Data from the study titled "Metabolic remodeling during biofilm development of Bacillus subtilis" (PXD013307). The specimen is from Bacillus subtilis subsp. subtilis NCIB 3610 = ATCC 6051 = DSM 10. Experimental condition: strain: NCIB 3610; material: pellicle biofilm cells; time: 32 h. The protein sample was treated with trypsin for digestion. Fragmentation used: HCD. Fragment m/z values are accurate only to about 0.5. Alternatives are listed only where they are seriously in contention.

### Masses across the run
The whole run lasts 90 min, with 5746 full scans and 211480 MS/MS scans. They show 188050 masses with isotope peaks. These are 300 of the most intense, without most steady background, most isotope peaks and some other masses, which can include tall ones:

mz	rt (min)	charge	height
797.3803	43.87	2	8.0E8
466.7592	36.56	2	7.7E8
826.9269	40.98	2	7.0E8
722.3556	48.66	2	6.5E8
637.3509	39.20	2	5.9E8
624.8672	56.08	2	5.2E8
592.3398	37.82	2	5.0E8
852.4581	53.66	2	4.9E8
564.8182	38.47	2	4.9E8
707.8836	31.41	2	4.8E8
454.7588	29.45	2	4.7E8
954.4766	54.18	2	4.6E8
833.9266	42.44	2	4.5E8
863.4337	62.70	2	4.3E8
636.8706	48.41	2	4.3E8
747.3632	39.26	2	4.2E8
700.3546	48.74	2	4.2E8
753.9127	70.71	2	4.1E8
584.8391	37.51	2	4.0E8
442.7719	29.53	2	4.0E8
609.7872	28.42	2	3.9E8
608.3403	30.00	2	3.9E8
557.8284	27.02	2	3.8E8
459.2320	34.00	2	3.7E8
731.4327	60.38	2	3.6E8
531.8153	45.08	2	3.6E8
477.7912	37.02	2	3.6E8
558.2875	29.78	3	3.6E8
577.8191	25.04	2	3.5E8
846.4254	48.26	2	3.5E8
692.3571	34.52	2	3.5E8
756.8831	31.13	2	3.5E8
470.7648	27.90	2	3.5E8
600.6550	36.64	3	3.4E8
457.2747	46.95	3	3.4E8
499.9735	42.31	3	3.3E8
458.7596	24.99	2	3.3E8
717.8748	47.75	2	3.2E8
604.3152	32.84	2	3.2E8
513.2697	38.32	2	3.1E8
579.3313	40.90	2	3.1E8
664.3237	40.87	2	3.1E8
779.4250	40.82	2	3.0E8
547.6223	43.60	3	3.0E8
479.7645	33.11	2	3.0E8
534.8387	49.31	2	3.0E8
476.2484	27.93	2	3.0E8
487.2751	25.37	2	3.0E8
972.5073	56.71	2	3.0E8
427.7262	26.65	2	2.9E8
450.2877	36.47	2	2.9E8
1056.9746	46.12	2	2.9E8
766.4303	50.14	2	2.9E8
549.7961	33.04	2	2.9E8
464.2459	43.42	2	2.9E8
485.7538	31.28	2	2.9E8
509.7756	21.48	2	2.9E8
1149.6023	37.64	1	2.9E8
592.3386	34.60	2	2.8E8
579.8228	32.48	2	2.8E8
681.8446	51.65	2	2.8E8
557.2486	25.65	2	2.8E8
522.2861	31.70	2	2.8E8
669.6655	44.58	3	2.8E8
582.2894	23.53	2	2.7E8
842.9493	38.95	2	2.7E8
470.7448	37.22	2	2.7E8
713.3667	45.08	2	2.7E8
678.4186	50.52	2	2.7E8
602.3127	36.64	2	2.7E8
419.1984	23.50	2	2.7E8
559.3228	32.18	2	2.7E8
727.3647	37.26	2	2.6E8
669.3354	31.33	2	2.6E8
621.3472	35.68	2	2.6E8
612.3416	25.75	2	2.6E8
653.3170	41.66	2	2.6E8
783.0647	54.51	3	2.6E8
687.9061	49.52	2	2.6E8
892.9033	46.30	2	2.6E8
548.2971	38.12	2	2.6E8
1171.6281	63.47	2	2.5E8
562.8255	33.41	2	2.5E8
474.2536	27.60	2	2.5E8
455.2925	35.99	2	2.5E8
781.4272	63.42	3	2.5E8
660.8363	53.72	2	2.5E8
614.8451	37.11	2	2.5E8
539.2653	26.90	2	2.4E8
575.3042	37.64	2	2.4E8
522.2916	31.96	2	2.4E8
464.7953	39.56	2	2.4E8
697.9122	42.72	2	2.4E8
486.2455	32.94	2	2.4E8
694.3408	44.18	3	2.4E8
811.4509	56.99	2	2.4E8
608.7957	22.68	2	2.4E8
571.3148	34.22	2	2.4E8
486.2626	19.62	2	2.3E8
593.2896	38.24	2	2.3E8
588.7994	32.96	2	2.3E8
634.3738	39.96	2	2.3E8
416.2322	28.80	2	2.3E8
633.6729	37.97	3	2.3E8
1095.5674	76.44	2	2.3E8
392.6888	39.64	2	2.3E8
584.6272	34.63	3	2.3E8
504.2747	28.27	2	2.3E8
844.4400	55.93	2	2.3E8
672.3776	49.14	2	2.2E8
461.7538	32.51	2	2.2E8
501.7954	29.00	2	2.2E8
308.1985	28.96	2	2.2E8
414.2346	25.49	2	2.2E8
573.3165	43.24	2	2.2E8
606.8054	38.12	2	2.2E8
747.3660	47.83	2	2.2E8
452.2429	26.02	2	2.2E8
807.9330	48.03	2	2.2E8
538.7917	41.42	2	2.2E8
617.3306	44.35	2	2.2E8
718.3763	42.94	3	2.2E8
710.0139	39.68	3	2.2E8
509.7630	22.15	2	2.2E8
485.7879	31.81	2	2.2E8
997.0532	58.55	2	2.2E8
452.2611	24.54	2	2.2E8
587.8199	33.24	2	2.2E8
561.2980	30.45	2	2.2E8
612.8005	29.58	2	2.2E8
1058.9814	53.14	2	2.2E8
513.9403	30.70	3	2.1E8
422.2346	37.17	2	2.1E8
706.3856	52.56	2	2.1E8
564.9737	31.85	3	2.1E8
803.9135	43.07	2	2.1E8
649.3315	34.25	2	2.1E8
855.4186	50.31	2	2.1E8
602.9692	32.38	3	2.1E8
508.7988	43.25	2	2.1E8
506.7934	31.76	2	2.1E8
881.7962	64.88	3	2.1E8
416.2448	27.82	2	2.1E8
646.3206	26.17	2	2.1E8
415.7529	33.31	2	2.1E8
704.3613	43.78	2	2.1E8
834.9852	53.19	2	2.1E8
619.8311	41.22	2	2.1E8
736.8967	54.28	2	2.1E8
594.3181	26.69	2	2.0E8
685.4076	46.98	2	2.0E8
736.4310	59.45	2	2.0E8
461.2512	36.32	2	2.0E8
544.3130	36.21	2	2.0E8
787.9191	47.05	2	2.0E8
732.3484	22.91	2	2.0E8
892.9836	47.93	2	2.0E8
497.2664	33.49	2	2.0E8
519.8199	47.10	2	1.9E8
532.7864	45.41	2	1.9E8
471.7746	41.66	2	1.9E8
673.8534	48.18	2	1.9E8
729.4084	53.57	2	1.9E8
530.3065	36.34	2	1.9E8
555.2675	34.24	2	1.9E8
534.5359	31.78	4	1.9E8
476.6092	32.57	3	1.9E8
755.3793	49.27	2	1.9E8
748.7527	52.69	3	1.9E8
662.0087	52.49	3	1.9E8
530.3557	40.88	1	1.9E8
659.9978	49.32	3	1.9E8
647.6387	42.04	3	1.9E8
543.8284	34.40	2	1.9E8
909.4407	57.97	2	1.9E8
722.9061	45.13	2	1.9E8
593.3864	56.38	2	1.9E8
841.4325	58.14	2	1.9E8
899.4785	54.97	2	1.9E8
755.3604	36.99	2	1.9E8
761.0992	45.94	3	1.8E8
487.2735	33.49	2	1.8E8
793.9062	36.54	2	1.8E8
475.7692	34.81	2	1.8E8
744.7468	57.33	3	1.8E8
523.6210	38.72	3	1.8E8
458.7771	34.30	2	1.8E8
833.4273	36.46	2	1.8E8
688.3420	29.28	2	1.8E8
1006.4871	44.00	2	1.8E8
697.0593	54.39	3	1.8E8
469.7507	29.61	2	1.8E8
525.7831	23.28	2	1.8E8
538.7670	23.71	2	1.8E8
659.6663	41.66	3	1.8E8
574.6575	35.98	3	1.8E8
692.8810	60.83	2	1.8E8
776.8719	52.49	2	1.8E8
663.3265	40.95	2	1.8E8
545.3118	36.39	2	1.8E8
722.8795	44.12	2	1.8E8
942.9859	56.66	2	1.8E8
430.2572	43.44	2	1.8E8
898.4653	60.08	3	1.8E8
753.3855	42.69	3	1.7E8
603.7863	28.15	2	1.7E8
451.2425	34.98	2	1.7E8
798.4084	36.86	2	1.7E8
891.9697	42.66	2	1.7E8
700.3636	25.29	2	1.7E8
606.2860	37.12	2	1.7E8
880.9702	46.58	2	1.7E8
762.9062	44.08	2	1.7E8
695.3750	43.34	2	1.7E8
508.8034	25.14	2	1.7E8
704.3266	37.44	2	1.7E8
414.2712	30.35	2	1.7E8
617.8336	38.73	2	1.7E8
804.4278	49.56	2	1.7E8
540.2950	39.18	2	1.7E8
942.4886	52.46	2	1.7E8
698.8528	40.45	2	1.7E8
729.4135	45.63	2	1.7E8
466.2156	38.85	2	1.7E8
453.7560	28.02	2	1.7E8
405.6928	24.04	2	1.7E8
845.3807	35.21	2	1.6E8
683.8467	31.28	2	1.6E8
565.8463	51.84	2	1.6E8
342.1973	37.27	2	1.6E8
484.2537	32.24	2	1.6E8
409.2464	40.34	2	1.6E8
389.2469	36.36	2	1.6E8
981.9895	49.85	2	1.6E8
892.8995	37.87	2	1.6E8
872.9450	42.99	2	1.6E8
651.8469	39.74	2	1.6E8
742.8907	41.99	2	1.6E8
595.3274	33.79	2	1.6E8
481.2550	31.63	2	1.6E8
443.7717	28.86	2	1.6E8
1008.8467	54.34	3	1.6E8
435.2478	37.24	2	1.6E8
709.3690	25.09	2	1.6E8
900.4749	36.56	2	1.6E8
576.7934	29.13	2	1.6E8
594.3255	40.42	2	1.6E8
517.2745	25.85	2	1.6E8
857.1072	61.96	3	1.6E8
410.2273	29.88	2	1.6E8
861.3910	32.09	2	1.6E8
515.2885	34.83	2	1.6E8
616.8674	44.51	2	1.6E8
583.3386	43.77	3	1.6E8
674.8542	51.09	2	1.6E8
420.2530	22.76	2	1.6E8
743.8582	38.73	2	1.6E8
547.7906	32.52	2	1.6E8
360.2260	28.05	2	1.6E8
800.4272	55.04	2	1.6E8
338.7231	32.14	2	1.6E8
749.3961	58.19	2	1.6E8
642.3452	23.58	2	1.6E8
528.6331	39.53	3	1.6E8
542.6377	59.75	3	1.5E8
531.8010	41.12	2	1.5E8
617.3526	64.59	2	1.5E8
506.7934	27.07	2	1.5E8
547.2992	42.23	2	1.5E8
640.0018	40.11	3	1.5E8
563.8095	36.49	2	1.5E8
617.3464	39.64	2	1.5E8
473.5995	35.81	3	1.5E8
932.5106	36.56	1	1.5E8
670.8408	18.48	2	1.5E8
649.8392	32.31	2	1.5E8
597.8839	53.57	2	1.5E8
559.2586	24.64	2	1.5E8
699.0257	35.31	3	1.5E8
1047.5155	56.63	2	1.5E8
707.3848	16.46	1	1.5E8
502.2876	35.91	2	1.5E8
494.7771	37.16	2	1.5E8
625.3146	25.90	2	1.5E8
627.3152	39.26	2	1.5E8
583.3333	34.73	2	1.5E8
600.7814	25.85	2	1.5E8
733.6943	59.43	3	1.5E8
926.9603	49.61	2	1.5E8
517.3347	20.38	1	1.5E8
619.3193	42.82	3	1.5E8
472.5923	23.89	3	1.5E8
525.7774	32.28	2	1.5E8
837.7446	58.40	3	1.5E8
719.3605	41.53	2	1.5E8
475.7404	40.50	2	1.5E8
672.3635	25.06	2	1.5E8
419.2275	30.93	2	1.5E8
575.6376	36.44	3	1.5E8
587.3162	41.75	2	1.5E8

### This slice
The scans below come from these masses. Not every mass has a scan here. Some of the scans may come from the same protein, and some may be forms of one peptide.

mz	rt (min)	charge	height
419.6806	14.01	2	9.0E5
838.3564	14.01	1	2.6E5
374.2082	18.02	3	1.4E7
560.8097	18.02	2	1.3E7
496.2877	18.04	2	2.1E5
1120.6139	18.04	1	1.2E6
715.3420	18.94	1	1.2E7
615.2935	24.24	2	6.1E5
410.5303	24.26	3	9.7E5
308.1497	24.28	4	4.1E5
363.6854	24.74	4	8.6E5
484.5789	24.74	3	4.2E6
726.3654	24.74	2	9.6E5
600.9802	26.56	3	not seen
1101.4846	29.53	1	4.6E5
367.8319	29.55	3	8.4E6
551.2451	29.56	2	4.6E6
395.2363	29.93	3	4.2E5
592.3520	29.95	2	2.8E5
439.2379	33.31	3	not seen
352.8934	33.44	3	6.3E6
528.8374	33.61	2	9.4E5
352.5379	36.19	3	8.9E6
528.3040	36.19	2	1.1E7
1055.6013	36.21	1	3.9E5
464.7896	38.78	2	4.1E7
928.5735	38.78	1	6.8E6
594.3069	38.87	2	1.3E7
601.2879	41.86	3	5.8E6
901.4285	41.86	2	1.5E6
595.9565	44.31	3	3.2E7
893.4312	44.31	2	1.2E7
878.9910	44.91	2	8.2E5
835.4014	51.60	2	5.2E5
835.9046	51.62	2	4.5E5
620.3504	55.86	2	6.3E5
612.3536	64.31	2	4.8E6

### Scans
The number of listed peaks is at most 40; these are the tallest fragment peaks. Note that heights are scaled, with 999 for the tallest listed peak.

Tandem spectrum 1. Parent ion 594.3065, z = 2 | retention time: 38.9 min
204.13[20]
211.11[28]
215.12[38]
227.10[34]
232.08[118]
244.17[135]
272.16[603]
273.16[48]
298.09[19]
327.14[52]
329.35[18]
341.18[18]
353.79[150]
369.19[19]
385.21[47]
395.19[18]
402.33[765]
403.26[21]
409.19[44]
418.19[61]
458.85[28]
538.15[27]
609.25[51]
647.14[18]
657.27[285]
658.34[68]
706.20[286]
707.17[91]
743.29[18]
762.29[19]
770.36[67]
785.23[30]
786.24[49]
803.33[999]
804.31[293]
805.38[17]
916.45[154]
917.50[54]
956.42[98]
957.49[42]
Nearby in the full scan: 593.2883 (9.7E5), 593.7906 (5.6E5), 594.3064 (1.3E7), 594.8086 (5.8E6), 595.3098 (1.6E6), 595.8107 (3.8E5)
Best candidate: DGVLPPAEFSR 99%
Source protein: Sulfate adenylyltransferase (sat, O34764)
Interpreted peaks: 409.19: y3+, 538.15: y4+, 609.25: y5+, 706.20: y6+, 353.79: y6++, 803.33: y7+, 402.33: y7++, 916.45: y8+, 458.85: y8++, 272.16: b3+, 385.21: b4+, 244.17: a3+ or y2-H2O+, 707.17: y6+ M+1, 804.31: y7+ M+1, 917.50: y8+ M+1

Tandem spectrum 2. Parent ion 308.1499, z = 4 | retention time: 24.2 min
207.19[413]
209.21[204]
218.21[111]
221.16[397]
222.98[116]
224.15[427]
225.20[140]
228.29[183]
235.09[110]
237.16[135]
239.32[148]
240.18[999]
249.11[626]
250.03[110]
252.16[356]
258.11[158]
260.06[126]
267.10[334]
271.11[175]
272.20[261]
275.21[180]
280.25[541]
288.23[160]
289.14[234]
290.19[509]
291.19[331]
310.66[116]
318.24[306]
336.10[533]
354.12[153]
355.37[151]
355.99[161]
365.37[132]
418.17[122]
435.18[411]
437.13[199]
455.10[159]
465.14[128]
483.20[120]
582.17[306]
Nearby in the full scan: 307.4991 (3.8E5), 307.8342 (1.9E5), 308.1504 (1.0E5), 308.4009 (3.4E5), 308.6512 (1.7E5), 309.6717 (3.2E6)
Best candidate: FEHSFFC(+57.02)KK 99%
Source protein: Sulfate adenylyltransferase (sat, O34764)
Interpreted peaks: 275.21: y2+, 435.18: y3+, 218.21: y3++, 582.17: y4+, 365.37: y5++, 258.11: y2-NH3+, 418.17: y3-NH3+, 249.11: a2+

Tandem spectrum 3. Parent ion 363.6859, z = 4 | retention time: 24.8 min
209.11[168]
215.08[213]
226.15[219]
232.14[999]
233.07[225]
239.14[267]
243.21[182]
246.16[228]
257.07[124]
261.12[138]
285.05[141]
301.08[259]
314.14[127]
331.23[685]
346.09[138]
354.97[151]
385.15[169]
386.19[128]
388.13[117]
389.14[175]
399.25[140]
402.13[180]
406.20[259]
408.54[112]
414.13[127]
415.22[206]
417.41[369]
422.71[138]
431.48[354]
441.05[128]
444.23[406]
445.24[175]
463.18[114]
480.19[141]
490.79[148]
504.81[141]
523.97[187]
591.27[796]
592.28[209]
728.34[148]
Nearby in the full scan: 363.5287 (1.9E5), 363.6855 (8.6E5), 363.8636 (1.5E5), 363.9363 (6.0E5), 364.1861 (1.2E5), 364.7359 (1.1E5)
Best candidate: KNYGC(+57.02)THFIVGR 99%
Source protein: Sulfate adenylyltransferase (sat, O34764) (or a close relative)
Interpreted peaks: 232.14: y2+, 331.23: y3+, 444.23: y4+, 591.27: y5+, 728.34: y6+, 415.22: y7++, 523.97: y9++, 243.21: b2+, 406.20: b3+, 463.18: b4+, 431.48: b7++, 504.81: b8++, 314.14: y3-NH3+, 226.15: b2-NH3+, 388.13: b3-H2O+, 389.14: b3-NH3+, 215.08: a2+ or y2-NH3+, 592.28: y5+ M+1

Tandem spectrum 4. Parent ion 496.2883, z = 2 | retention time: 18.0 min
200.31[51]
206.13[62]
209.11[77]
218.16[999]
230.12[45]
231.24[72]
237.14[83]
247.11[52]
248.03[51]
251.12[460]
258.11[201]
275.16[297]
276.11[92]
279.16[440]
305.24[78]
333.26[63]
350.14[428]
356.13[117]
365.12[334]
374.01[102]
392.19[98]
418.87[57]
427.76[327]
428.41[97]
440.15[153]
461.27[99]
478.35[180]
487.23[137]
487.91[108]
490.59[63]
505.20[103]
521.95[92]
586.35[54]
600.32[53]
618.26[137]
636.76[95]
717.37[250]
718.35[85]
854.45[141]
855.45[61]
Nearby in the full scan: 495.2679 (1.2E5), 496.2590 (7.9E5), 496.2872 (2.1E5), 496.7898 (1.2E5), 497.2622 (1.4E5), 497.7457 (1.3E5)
Best candidate: HHVILSGTK 99%
Source protein: Sulfate adenylyltransferase (sat, O34764)
Interpreted peaks: 305.24: y3+, 392.19: y4+, 505.20: y5+, 618.26: y6+, 717.37: y7+, 854.45: y8+, 427.76: y8++, 275.16: b2+, 374.01: b3+, 230.12: y2-H2O+, 350.14: y7-H2O++, 418.87: y8-H2O++, 356.13: b3-H2O+, 247.11: a2+, 718.35: y7+ M+1, 855.45: y8+ M+1

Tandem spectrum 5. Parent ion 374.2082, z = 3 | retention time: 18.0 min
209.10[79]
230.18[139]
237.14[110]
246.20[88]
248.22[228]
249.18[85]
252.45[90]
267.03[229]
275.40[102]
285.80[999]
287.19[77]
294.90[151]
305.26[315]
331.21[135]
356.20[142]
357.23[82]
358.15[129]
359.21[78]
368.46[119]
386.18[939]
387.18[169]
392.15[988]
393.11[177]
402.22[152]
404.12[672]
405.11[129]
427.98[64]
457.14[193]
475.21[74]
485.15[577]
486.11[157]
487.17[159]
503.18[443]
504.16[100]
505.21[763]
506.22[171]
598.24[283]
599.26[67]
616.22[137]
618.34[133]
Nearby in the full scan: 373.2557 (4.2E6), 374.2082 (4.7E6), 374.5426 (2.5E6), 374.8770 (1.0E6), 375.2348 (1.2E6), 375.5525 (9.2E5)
Against scan 4, the neutral mass is about 129.04 Da heavier. The two peak together, so the shorter may have broken off the longer in the ion source. Shared peaks include scan 4's y3+, y4+, y5+ and y6+. Shifted by that mass: that scan's b2+ to 404.12 (b3+ here), b3+ to 503.18 (b4+ here).
Best candidate: EHHVILSGTK 99%
Source protein: Sulfate adenylyltransferase (sat, O34764)
Interpreted peaks: 248.22: y2+, 305.26: y3+, 392.15: y4+, 505.21: y5+, 618.34: y6+, 285.80: y8+++, 267.03: b2+, 404.12: b3+, 503.18: b4+, 616.22: b5+, 287.19: y3-H2O+, 485.15: b4-H2O+, 598.24: b5-H2O+, 475.21: a4+, 368.46: precursor-H2O+++, 393.11: y4+ M+1, 405.11: b3+ M+1, 486.11: b4-H2O+ M+1, 504.16: b4+ M+1, 506.22: y5+ M+1, 599.26: b5-H2O+ M+1

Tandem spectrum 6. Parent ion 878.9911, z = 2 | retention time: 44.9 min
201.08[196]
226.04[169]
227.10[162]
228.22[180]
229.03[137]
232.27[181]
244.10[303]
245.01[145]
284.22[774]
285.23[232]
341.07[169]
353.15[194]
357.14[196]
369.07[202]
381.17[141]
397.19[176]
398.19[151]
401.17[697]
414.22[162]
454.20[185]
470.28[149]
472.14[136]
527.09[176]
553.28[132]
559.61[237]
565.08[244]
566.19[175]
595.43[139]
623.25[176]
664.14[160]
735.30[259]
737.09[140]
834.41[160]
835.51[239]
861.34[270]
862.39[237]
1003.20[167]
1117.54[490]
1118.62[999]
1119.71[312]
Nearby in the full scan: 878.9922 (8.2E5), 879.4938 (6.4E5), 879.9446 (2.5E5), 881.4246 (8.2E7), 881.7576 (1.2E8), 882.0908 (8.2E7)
Best candidate: GIILNEPSVVAVDTTTK 99%
Source protein: Cell shape-determining protein MreBH (mreBH, P39763)
Interpreted peaks: 565.08: y5+, 664.14: y6+, 735.30: y7+, 834.41: y8+, 1117.54: y11+, 284.22: b3+, 397.19: b4+, 623.25: b6-NH3+

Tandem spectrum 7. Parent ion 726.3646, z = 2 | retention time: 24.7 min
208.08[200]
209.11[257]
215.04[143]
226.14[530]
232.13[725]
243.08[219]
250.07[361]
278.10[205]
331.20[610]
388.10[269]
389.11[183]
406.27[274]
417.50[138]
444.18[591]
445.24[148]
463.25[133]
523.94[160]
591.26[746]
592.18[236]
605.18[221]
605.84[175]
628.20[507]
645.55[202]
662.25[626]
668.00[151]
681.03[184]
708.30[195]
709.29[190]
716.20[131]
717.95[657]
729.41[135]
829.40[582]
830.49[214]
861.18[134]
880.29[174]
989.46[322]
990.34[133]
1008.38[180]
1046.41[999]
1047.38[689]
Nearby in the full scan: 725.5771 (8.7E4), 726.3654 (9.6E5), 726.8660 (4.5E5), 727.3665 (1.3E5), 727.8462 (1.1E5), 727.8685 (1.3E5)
Same neutral mass as scan 3, in a different charge state and at about the same time. The peaks in common include that scan's b2+, b4+, y2+, y3+, y4+, y5+ and y9++.
Best candidate: KNYGC(+57.02)THFIVGR 99%
Source protein: Sulfate adenylyltransferase (sat, O34764) (or a close relative)
Interpreted peaks: 232.13: y2+, 331.20: y3+, 444.18: y4+, 591.26: y5+, 829.40: y7+, 989.46: y8+, 1046.41: y9+, 523.94: y9++, 662.25: y11++, 243.08: b2+, 463.25: b4+, 861.18: b7+, 1008.38: b8+, 226.14: b2-NH3+, 388.10: b3-H2O+, 605.18: b5-H2O+, 215.04: a2+ or y2-NH3+, 406.27: b3+ or y7-H2O++, 592.18: y5+ M+1, 830.49: y7+ M+1, 1047.38: y9+ M+1

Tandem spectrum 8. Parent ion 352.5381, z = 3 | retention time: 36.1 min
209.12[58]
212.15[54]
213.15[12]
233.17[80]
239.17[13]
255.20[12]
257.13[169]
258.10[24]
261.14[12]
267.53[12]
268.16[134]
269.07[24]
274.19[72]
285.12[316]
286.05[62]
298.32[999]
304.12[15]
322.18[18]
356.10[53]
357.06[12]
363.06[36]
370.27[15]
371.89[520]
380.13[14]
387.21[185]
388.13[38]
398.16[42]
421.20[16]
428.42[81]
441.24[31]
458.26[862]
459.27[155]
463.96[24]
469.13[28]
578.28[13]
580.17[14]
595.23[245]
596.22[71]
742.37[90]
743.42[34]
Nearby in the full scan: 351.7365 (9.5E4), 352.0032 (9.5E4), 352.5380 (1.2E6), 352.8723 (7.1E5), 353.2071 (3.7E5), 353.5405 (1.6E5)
Best candidate: EAIFHALVR 99%
Source protein: Sulfate adenylyltransferase (sat, O34764) (or a close relative)
Interpreted peaks: 274.19: y2+, 387.21: y3+, 458.26: y4+, 595.23: y5+, 298.32: y5++, 742.37: y6+, 371.89: y6++, 428.42: y7++, 463.96: y8++, 257.13: y2-NH3+, 388.13: y3+ M+1, 459.27: y4+ M+1, 596.22: y5+ M+1, 743.42: y6+ M+1

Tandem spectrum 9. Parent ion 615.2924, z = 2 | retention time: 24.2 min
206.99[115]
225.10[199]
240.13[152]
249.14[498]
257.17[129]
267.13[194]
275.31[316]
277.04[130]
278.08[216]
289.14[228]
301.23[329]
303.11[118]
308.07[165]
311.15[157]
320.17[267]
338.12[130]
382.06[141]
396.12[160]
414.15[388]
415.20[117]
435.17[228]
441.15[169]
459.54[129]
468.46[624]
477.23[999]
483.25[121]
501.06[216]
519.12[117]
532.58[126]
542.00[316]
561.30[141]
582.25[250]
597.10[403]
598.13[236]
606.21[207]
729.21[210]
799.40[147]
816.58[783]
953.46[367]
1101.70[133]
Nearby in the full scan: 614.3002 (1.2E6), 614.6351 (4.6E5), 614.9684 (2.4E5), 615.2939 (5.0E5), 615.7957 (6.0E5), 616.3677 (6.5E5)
The same neutral mass as scan 2, at another charge and at about the same time. Shared peaks include scan 2's y2+, y3+ and y4+.
Best candidate: FEHSFFC(+57.02)KK 99%
Source protein: Sulfate adenylyltransferase (sat, O34764)
Interpreted peaks: 275.31: y2+, 435.17: y3+, 582.25: y4+, 729.21: y5+, 816.58: y6+, 953.46: y7+, 477.23: y7++, 542.00: y8++, 277.04: b2+, 414.15: b3+, 501.06: b4+, 257.17: y2-H2O+, 799.40: y6-NH3+, 396.12: b3-H2O+, 483.25: b4-H2O+, 249.14: a2+, 606.21: precursor-H2O++, 415.20: b3+ M+1

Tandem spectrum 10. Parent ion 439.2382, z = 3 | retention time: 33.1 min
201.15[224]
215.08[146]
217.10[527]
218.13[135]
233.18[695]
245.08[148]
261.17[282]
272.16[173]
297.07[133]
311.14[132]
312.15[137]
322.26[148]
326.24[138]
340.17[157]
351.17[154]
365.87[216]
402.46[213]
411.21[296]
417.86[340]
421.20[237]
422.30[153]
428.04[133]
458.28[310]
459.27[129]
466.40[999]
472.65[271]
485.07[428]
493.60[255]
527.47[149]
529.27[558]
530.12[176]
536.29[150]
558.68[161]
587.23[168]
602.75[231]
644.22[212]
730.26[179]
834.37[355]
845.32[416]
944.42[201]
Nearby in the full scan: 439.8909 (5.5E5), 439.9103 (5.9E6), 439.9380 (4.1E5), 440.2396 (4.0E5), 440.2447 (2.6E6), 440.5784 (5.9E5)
Best candidate: DGVLPPAEFSRK 40%
Source protein: Sulfate adenylyltransferase (sat, O34764), if the peptide is right
Interpreted peaks: 834.37: y7+, 417.86: y7++, 466.40: y8++, 272.16: b3+

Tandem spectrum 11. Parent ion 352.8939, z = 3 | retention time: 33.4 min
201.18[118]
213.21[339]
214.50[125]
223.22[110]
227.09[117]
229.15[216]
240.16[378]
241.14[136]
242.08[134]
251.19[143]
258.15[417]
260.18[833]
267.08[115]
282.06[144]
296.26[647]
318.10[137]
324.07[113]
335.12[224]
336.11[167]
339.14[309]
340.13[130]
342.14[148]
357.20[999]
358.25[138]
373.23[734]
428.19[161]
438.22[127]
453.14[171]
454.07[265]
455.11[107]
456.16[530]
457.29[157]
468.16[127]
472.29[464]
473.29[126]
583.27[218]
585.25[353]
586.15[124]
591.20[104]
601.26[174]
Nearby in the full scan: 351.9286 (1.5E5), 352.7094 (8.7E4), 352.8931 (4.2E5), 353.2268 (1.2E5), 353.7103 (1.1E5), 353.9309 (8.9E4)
Best candidate: KEVVEVLIK 99%
Source protein: Sulfate adenylyltransferase (sat, O34764)
Interpreted peaks: 260.18: y2+, 373.23: y3+, 472.29: y4+, 601.26: y5+, 258.15: b2+, 357.20: b3+, 585.25: b5+, 339.14: b3-H2O+, 438.22: b4-H2O+, 456.16: b4+ or b8++, 358.25: b3+ M+1, 473.29: y4+ M+1, 586.15: b5+ M+1

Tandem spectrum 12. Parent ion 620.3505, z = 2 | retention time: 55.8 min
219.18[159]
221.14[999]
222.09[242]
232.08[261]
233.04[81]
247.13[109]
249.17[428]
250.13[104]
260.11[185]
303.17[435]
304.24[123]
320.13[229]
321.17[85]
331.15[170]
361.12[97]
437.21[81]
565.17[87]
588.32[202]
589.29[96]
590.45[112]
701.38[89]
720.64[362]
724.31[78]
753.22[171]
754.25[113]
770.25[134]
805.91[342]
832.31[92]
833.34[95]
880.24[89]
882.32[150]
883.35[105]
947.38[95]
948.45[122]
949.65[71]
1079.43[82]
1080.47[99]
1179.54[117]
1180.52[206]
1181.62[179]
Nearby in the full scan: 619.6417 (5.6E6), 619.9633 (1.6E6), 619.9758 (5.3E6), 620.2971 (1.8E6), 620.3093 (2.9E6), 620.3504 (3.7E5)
Best candidate: VFLGVFLAAM(+15.99)R 90%
Source protein: Sulfate adenylyltransferase (sat, O34764)
Interpreted peaks: 724.31: y6+, 880.24: y8+, 247.13: b2+, 219.18: a2+

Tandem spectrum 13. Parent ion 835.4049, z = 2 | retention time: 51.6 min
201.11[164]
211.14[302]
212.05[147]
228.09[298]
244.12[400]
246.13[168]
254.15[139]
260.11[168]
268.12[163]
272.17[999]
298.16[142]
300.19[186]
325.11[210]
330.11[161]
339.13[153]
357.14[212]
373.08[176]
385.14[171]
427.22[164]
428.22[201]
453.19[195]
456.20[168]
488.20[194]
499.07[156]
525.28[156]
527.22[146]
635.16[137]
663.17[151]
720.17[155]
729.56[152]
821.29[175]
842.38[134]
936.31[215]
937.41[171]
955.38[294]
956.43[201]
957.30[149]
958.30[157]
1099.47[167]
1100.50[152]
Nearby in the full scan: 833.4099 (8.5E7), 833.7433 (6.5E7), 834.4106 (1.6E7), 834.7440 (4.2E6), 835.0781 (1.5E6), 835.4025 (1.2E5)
Best candidate: DGVIADYDMTTDLLK 99%
Source protein: Cell shape-determining protein MreBH (mreBH, P39763)
Interpreted peaks: 260.11: y2+, 373.08: y3+, 488.20: y4+, 821.29: y7+, 936.31: y8+, 1099.47: y9+, 272.17: b3+, 385.14: b4+, 456.20: b5+, 244.12: a3+, 357.14: a4+, 428.22: a5+

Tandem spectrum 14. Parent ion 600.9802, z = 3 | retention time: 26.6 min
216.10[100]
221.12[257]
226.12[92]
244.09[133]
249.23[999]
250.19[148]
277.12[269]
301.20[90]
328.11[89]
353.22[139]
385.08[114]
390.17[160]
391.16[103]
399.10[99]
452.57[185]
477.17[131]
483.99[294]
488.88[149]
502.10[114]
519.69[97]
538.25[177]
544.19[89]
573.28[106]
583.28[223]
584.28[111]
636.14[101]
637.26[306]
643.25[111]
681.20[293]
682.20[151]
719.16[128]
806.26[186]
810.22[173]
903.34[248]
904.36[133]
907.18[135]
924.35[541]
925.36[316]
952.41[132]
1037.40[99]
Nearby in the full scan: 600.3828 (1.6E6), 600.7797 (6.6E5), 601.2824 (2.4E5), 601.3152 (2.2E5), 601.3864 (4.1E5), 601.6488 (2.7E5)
Best candidate: KPNVVVC(+57.02)TPSGSTAVER 98%
Source protein: Cell shape-determining protein MreBH (mreBH, P39763)
Interpreted peaks: 719.16: y7+, 806.26: y8+, 903.34: y9+, 452.57: y9++, 226.12: b2+, 538.25: b5+, 637.26: b6+, 399.10: b7++, 385.08: y3-H2O+, 904.36: y9+ M+1

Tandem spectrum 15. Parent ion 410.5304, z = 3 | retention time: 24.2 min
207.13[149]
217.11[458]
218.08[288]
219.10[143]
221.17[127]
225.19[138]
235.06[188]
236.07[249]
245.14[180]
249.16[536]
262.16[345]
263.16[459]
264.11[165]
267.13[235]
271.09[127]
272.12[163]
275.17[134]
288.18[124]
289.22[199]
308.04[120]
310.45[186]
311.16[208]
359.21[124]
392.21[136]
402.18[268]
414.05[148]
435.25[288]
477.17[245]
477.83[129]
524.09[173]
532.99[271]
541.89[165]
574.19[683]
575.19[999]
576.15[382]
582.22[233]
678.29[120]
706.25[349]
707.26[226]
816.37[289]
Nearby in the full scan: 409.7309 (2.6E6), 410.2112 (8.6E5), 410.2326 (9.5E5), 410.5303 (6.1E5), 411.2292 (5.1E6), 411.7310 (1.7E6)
Same neutral mass as scan 9, at another charge and at about the same time. The peaks in common include scan 9's b3+, y2+, y3+, y4+, y6+, y7++ and y8++.
Best candidate: FEHSFFC(+57.02)KK 98%
Source protein: Sulfate adenylyltransferase (sat, O34764)
Interpreted peaks: 275.17: y2+, 435.25: y3+, 582.22: y4+, 816.37: y6+, 477.17: y7++, 541.89: y8++, 414.05: b3+, 249.16: a2+

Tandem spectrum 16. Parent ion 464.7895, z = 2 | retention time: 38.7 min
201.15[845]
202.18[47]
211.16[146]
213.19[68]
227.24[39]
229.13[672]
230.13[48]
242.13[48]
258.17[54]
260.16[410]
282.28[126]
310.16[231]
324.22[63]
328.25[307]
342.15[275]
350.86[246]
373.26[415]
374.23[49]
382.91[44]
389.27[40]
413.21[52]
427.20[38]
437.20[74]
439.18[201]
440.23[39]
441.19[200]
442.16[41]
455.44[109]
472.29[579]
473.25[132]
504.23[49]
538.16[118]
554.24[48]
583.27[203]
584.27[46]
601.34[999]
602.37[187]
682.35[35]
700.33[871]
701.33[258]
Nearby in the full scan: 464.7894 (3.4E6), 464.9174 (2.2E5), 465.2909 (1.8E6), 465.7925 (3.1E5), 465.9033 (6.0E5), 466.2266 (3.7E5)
Relative to scan 11, this peptide measures about 128.10 Da lighter. Shared peaks include that scan's y2+, y3+, y4+ and y5+. Moved by the same mass: that scan's b3+ to 229.13 (b2+ here).
Best candidate: EVVEVLIK 99%
Source protein: Sulfate adenylyltransferase (sat, O34764)
Interpreted peaks: 260.16: y2+, 373.26: y3+, 472.29: y4+, 601.34: y5+, 700.33: y6+, 350.86: y6++, 229.13: b2+, 328.25: b3+, 242.13: y2-H2O+, 583.27: y5-H2O+, 682.35: y6-H2O+, 211.16: b2-H2O+, 310.16: b3-H2O+, 439.18: b4-H2O+, 538.16: b5-H2O+, 201.15: a2+, 374.23: y3+ M+1, 440.23: b4-H2O+ M+1, 473.25: y4+ M+1, 602.37: y5+ M+1, 701.33: y6+ M+1

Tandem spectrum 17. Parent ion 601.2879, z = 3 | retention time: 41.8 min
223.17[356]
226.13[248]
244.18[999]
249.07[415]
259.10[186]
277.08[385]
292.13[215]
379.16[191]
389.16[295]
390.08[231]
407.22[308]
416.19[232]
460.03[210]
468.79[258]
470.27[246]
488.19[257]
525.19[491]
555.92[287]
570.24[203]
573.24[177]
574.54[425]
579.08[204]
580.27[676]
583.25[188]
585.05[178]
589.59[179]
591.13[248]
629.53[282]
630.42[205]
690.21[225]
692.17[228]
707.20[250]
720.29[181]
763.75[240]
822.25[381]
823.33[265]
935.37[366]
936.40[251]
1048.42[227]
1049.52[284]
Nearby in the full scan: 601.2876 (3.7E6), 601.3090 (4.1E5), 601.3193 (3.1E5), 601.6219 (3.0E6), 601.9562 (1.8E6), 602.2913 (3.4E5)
Best candidate: M(+15.99)ESYQVLLDHYYPK 99%
Source protein: Sulfate adenylyltransferase (sat, O34764)
Interpreted peaks: 244.18: y2+, 407.22: y3+, 570.24: y4+, 707.20: y5+, 822.25: y6+, 935.37: y7+, 1048.42: y8+, 525.19: y8++, 574.54: y9++, 720.29: y11++, 763.75: y12++, 277.08: b2+, 226.13: y2-H2O+, 389.16: y3-H2O+, 629.53: y10-H2O++, 259.10: b2-H2O+, 249.07: a2+, 936.40: y7+ M+1

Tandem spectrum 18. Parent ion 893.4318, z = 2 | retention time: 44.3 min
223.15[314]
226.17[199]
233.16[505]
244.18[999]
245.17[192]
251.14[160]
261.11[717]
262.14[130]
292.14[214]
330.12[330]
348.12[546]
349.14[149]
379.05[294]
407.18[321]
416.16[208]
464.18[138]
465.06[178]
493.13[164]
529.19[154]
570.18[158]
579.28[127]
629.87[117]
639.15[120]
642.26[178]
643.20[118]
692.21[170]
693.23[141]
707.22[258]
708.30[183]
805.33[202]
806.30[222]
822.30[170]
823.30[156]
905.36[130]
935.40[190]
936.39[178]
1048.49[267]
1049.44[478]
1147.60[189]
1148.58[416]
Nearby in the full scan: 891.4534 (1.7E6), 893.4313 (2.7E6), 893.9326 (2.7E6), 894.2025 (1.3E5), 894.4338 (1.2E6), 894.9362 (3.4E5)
Against scan 17, the neutral mass is about 15.99 Da lighter. Recurring here: scan 17's y2+, y3+, y4+, y5+, y6+, y7+ and y8+. Shifted by that mass: scan 17's b2+ to 261.11.
Best candidate: MESYQVLLDHYYPK 99%
Source protein: Sulfate adenylyltransferase (sat, O34764)
Interpreted peaks: 244.18: y2+, 407.18: y3+, 570.18: y4+, 707.22: y5+, 822.30: y6+, 935.40: y7+, 1048.49: y8+, 1147.60: y9+, 261.11: b2+, 348.12: b3+, 639.15: b5+, 226.17: y2-H2O+, 805.33: y6-NH3+, 330.12: b3-H2O+, 493.13: b4-H2O+, 233.16: a2+

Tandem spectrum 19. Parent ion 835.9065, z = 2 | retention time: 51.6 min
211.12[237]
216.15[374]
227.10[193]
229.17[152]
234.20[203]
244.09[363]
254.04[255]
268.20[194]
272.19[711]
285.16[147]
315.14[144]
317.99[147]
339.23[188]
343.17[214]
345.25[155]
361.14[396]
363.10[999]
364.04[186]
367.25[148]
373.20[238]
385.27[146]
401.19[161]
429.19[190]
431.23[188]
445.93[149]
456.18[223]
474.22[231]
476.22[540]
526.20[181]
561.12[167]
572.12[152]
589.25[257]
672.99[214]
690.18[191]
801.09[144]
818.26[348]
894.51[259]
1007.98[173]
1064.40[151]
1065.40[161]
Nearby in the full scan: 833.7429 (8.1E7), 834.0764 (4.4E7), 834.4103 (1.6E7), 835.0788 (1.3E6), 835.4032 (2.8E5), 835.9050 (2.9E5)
Best candidate: DGVIADYDMTTDLLK selected as M+1 85%
Source protein: Cell shape-determining protein MreBH (mreBH, P39763)
Interpreted peaks: 373.20: y3+, 589.25: y5+, 272.19: b3+, 385.27: b4+, 456.18: b5+, 254.04: b3-H2O+, 244.09: a3+

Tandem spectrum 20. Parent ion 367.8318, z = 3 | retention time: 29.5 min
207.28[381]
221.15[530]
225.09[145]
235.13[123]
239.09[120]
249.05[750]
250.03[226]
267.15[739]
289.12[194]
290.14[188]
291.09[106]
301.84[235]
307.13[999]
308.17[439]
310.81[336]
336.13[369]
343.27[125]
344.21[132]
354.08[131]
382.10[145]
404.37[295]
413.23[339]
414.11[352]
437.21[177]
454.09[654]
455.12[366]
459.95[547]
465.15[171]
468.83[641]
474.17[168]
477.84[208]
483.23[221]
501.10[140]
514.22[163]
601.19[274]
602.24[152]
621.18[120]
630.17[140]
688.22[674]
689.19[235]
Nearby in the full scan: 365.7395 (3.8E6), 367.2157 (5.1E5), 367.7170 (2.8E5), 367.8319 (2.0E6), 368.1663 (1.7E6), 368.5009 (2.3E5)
Compared with scan 15, the neutral mass is about 128.10 Da lighter. Recurring here: scan 15's b3+. Shifted by that mass, divided by the ion's charge: that scan's y3+ to 307.13 (y2+ here), y4+ to 454.09 (y3+ here), y6+ to 688.22 (y5+ here), y7++ to 413.23 (y6++ here), y8++ to 477.84 (y7++ here).
Best candidate: FEHSFFC(+57.02)K 99%
Source protein: Sulfate adenylyltransferase (sat, O34764)
Interpreted peaks: 307.13: y2+, 454.09: y3+, 601.19: y4+, 688.22: y5+, 413.23: y6++, 477.84: y7++, 414.11: b3+, 501.10: b4+, 630.17: b5-H2O+, 249.05: a2+, 689.19: y5+ M+1

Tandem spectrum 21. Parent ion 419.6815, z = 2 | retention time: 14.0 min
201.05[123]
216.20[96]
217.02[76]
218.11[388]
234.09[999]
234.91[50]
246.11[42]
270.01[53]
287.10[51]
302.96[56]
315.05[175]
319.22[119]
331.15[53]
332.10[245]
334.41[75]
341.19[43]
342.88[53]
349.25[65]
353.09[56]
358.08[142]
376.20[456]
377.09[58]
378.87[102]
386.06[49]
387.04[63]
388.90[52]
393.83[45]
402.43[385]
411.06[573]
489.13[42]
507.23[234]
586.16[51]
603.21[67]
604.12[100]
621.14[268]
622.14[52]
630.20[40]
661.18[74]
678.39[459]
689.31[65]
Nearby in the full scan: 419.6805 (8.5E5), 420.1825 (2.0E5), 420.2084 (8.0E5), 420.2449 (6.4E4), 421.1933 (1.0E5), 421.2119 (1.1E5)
Best candidate: C(+57.02)GNMGTAK 99%
Source protein: Sulfate adenylyltransferase (sat, O34764)
Interpreted peaks: 218.11: y2+, 319.22: y3+, 376.20: y4+, 507.23: y5+, 678.39: y7+, 332.10: b3+, 621.14: b6+, 661.18: y7-NH3+, 315.05: b3-NH3+, 604.12: b6-NH3+, 201.05: y2-NH3+ or b2-NH3+, 411.06: precursor-H2O++, 377.09: y4+ M+1, 622.14: b6+ M+1

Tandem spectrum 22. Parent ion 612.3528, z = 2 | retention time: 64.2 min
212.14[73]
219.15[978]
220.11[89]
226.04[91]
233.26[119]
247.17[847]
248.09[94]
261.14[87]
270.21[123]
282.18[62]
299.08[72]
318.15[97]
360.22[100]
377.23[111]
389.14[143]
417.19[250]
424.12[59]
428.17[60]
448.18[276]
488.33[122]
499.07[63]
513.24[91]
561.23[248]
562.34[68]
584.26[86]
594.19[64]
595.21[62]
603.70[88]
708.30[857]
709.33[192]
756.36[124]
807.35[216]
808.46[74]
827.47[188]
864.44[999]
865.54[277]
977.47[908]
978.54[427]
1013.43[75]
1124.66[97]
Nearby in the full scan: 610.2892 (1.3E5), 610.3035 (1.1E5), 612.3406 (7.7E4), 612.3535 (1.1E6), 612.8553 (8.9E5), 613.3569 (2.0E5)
Compared with scan 12, the neutral mass is about 16.00 Da lighter. Shared peaks include scan 12's b2+. Shifted by that mass: that scan's y6+ to 708.30, y8+ to 864.44.
Best candidate: VFLGVFLAAMR 99%
Source protein: Sulfate adenylyltransferase (sat, O34764)
Interpreted peaks: 377.23: y3+, 448.18: y4+, 561.23: y5+, 708.30: y6+, 807.35: y7+, 864.44: y8+, 977.47: y9+, 1124.66: y10+, 247.17: b2+, 360.22: b3+, 417.19: b4+, 219.15: a2+, 389.14: a4+, 488.33: a5+, 562.34: y5+ M+1, 709.33: y6+ M+1, 808.46: y7+ M+1, 865.54: y8+ M+1, 978.54: y9+ M+1

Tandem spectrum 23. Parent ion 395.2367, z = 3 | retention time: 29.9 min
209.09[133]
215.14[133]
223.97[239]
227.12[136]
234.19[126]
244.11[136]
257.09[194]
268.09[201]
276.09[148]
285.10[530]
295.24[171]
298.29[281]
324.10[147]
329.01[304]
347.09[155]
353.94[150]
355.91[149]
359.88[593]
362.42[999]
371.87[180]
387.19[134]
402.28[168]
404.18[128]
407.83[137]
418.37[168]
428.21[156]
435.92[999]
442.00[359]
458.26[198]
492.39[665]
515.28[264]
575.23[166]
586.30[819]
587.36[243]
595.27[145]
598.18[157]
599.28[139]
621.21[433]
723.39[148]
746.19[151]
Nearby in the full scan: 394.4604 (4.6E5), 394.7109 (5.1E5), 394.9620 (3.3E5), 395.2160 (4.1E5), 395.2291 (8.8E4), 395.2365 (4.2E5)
Compared with scan 8, this peptide measures about 128.10 Da heavier. Shifted by that mass, divided by the ion's charge: scan 8's y2+ to 402.28 (y3+ here), y3+ to 515.28 (y4+ here), y4+ to 586.30 (y5+ here), y5+ to 723.39 (y6+ here), y5++ to 362.42 (y6++ here).
Best candidate: EAIFHALVRK 95%
Source protein: Sulfate adenylyltransferase (sat, O34764) (or a close relative)
Interpreted peaks: 402.28: y3+, 515.28: y4+, 586.30: y5+, 723.39: y6+, 362.42: y6++, 435.92: y7++, 492.39: y8++, 598.18: b5+, 285.10: y2-H2O+, 587.36: y5+ M+1

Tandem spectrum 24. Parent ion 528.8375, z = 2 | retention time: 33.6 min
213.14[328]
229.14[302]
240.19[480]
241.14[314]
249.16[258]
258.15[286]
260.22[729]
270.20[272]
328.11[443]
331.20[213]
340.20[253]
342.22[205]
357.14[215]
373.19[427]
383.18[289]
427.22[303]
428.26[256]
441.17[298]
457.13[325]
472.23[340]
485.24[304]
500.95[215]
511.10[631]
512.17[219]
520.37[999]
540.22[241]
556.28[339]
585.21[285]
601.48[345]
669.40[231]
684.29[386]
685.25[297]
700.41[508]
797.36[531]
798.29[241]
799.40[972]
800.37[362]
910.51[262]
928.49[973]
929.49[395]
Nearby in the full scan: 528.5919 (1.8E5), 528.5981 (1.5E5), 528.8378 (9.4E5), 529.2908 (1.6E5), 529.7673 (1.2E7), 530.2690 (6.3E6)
Same neutral mass as scan 11, at another charge and at about the same time. The peaks in common include that scan's b2+, b3+, b5+, y2+, y3+, y4+ and y5+.
Best candidate: KEVVEVLIK 99%
Source protein: Sulfate adenylyltransferase (sat, O34764)
Interpreted peaks: 260.22: y2+, 373.19: y3+, 472.23: y4+, 601.48: y5+, 700.41: y6+, 799.40: y7+, 928.49: y8+, 258.15: b2+, 357.14: b3+, 585.21: b5+, 684.29: b6+, 797.36: b7+, 910.51: b8+, 340.20: b3-NH3+, 798.29: b7+ M+1, 800.37: y7+ M+1, 929.49: y8+ M+1

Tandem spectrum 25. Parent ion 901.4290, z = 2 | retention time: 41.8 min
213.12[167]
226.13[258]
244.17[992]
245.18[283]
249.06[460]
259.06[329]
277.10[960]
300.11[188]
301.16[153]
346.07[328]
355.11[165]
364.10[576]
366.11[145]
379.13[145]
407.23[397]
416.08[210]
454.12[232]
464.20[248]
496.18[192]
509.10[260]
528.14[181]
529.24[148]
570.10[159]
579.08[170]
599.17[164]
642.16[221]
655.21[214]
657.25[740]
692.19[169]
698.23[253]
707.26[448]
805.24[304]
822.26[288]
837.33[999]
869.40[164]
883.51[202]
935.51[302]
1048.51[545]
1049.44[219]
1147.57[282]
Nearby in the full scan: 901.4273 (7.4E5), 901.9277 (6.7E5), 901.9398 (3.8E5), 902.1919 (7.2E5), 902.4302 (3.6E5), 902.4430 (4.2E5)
Same neutral mass as scan 17, at another charge and at about the same time. Recurring here: that scan's b2+, y2+, y3+, y5+, y6+, y7+ and y8+.
Best candidate: M(+15.99)ESYQVLLDHYYPK 99%
Source protein: Sulfate adenylyltransferase (sat, O34764)
Interpreted peaks: 244.17: y2+, 407.23: y3+, 707.26: y5+, 822.26: y6+, 935.51: y7+, 1048.51: y8+, 1147.57: y9+, 277.10: b2+, 364.10: b3+, 655.21: b5+, 226.13: y2-H2O+, 259.06: b2-H2O+, 346.07: b3-H2O+, 509.10: b4-H2O+, 249.06: a2+, 1049.44: y8+ M+1

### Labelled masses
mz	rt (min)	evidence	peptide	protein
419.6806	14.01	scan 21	C(+57.02)GNMGTAK	sat
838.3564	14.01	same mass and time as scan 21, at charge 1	C(+57.02)GNMGTAK	sat
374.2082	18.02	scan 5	EHHVILSGTK	sat
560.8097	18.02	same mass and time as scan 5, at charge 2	EHHVILSGTK	sat
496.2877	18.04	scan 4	HHVILSGTK	sat
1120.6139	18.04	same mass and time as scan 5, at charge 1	EHHVILSGTK	sat
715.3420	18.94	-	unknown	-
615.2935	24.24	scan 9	FEHSFFC(+57.02)KK	sat
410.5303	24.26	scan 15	FEHSFFC(+57.02)KK	sat
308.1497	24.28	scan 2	FEHSFFC(+57.02)KK	sat
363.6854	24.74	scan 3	KNYGC(+57.02)THFIVGR	sat (or a close relative)
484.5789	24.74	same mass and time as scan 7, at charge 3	KNYGC(+57.02)THFIVGR	sat (or a close relative)
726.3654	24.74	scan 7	KNYGC(+57.02)THFIVGR	sat (or a close relative)
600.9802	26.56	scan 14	KPNVVVC(+57.02)TPSGSTAVER	mreBH
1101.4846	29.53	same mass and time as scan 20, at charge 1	FEHSFFC(+57.02)K	sat
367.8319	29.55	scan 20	FEHSFFC(+57.02)K	sat
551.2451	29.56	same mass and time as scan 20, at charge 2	FEHSFFC(+57.02)K	sat
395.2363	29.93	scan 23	EAIFHALVRK	sat (or a close relative)
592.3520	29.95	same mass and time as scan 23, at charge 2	EAIFHALVRK	sat (or a close relative)
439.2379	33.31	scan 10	DGVLPPAEFSRK (only a guess)	sat, if the peptide is right
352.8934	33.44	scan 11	KEVVEVLIK	sat
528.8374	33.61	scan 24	KEVVEVLIK	sat
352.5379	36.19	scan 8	EAIFHALVR	sat (or a close relative)
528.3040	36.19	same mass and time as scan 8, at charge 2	EAIFHALVR	sat (or a close relative)
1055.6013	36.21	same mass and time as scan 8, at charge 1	EAIFHALVR	sat (or a close relative)
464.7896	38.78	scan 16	EVVEVLIK	sat
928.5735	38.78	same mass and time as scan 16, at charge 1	EVVEVLIK	sat
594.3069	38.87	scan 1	DGVLPPAEFSR	sat
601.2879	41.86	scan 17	M(+15.99)ESYQVLLDHYYPK	sat
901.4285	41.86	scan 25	M(+15.99)ESYQVLLDHYYPK	sat
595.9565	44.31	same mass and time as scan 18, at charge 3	MESYQVLLDHYYPK	sat
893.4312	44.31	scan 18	MESYQVLLDHYYPK	sat
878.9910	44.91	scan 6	GIILNEPSVVAVDTTTK	mreBH
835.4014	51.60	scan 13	DGVIADYDMTTDLLK	mreBH
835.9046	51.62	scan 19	DGVIADYDMTTDLLK selected as M+1	mreBH
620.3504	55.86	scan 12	VFLGVFLAAM(+15.99)R	sat
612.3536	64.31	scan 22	VFLGVFLAAMR	sat

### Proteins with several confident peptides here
- Scans 1, 2, 3, 4, 5, 7, 8, 9, 11, 12, 15, 16, 17, 18, 20, 21, 22, 23, 24 and 25: 13 peptides of Sulfate adenylyltransferase (sat, O34764). These scans cover residues 228-241, 244-254, 260-280, 313-329, 336-345 and 352-371 of its 382 residues. 3 of the peptides could also come from a close relative. Scan 10 may belong here too.
- Scans 6, 13, 14 and 19: 3 peptides of Cell shape-determining protein MreBH (mreBH, P39763). These scans cover residues 24-40, 68-82 and 98-114 of its 335 residues.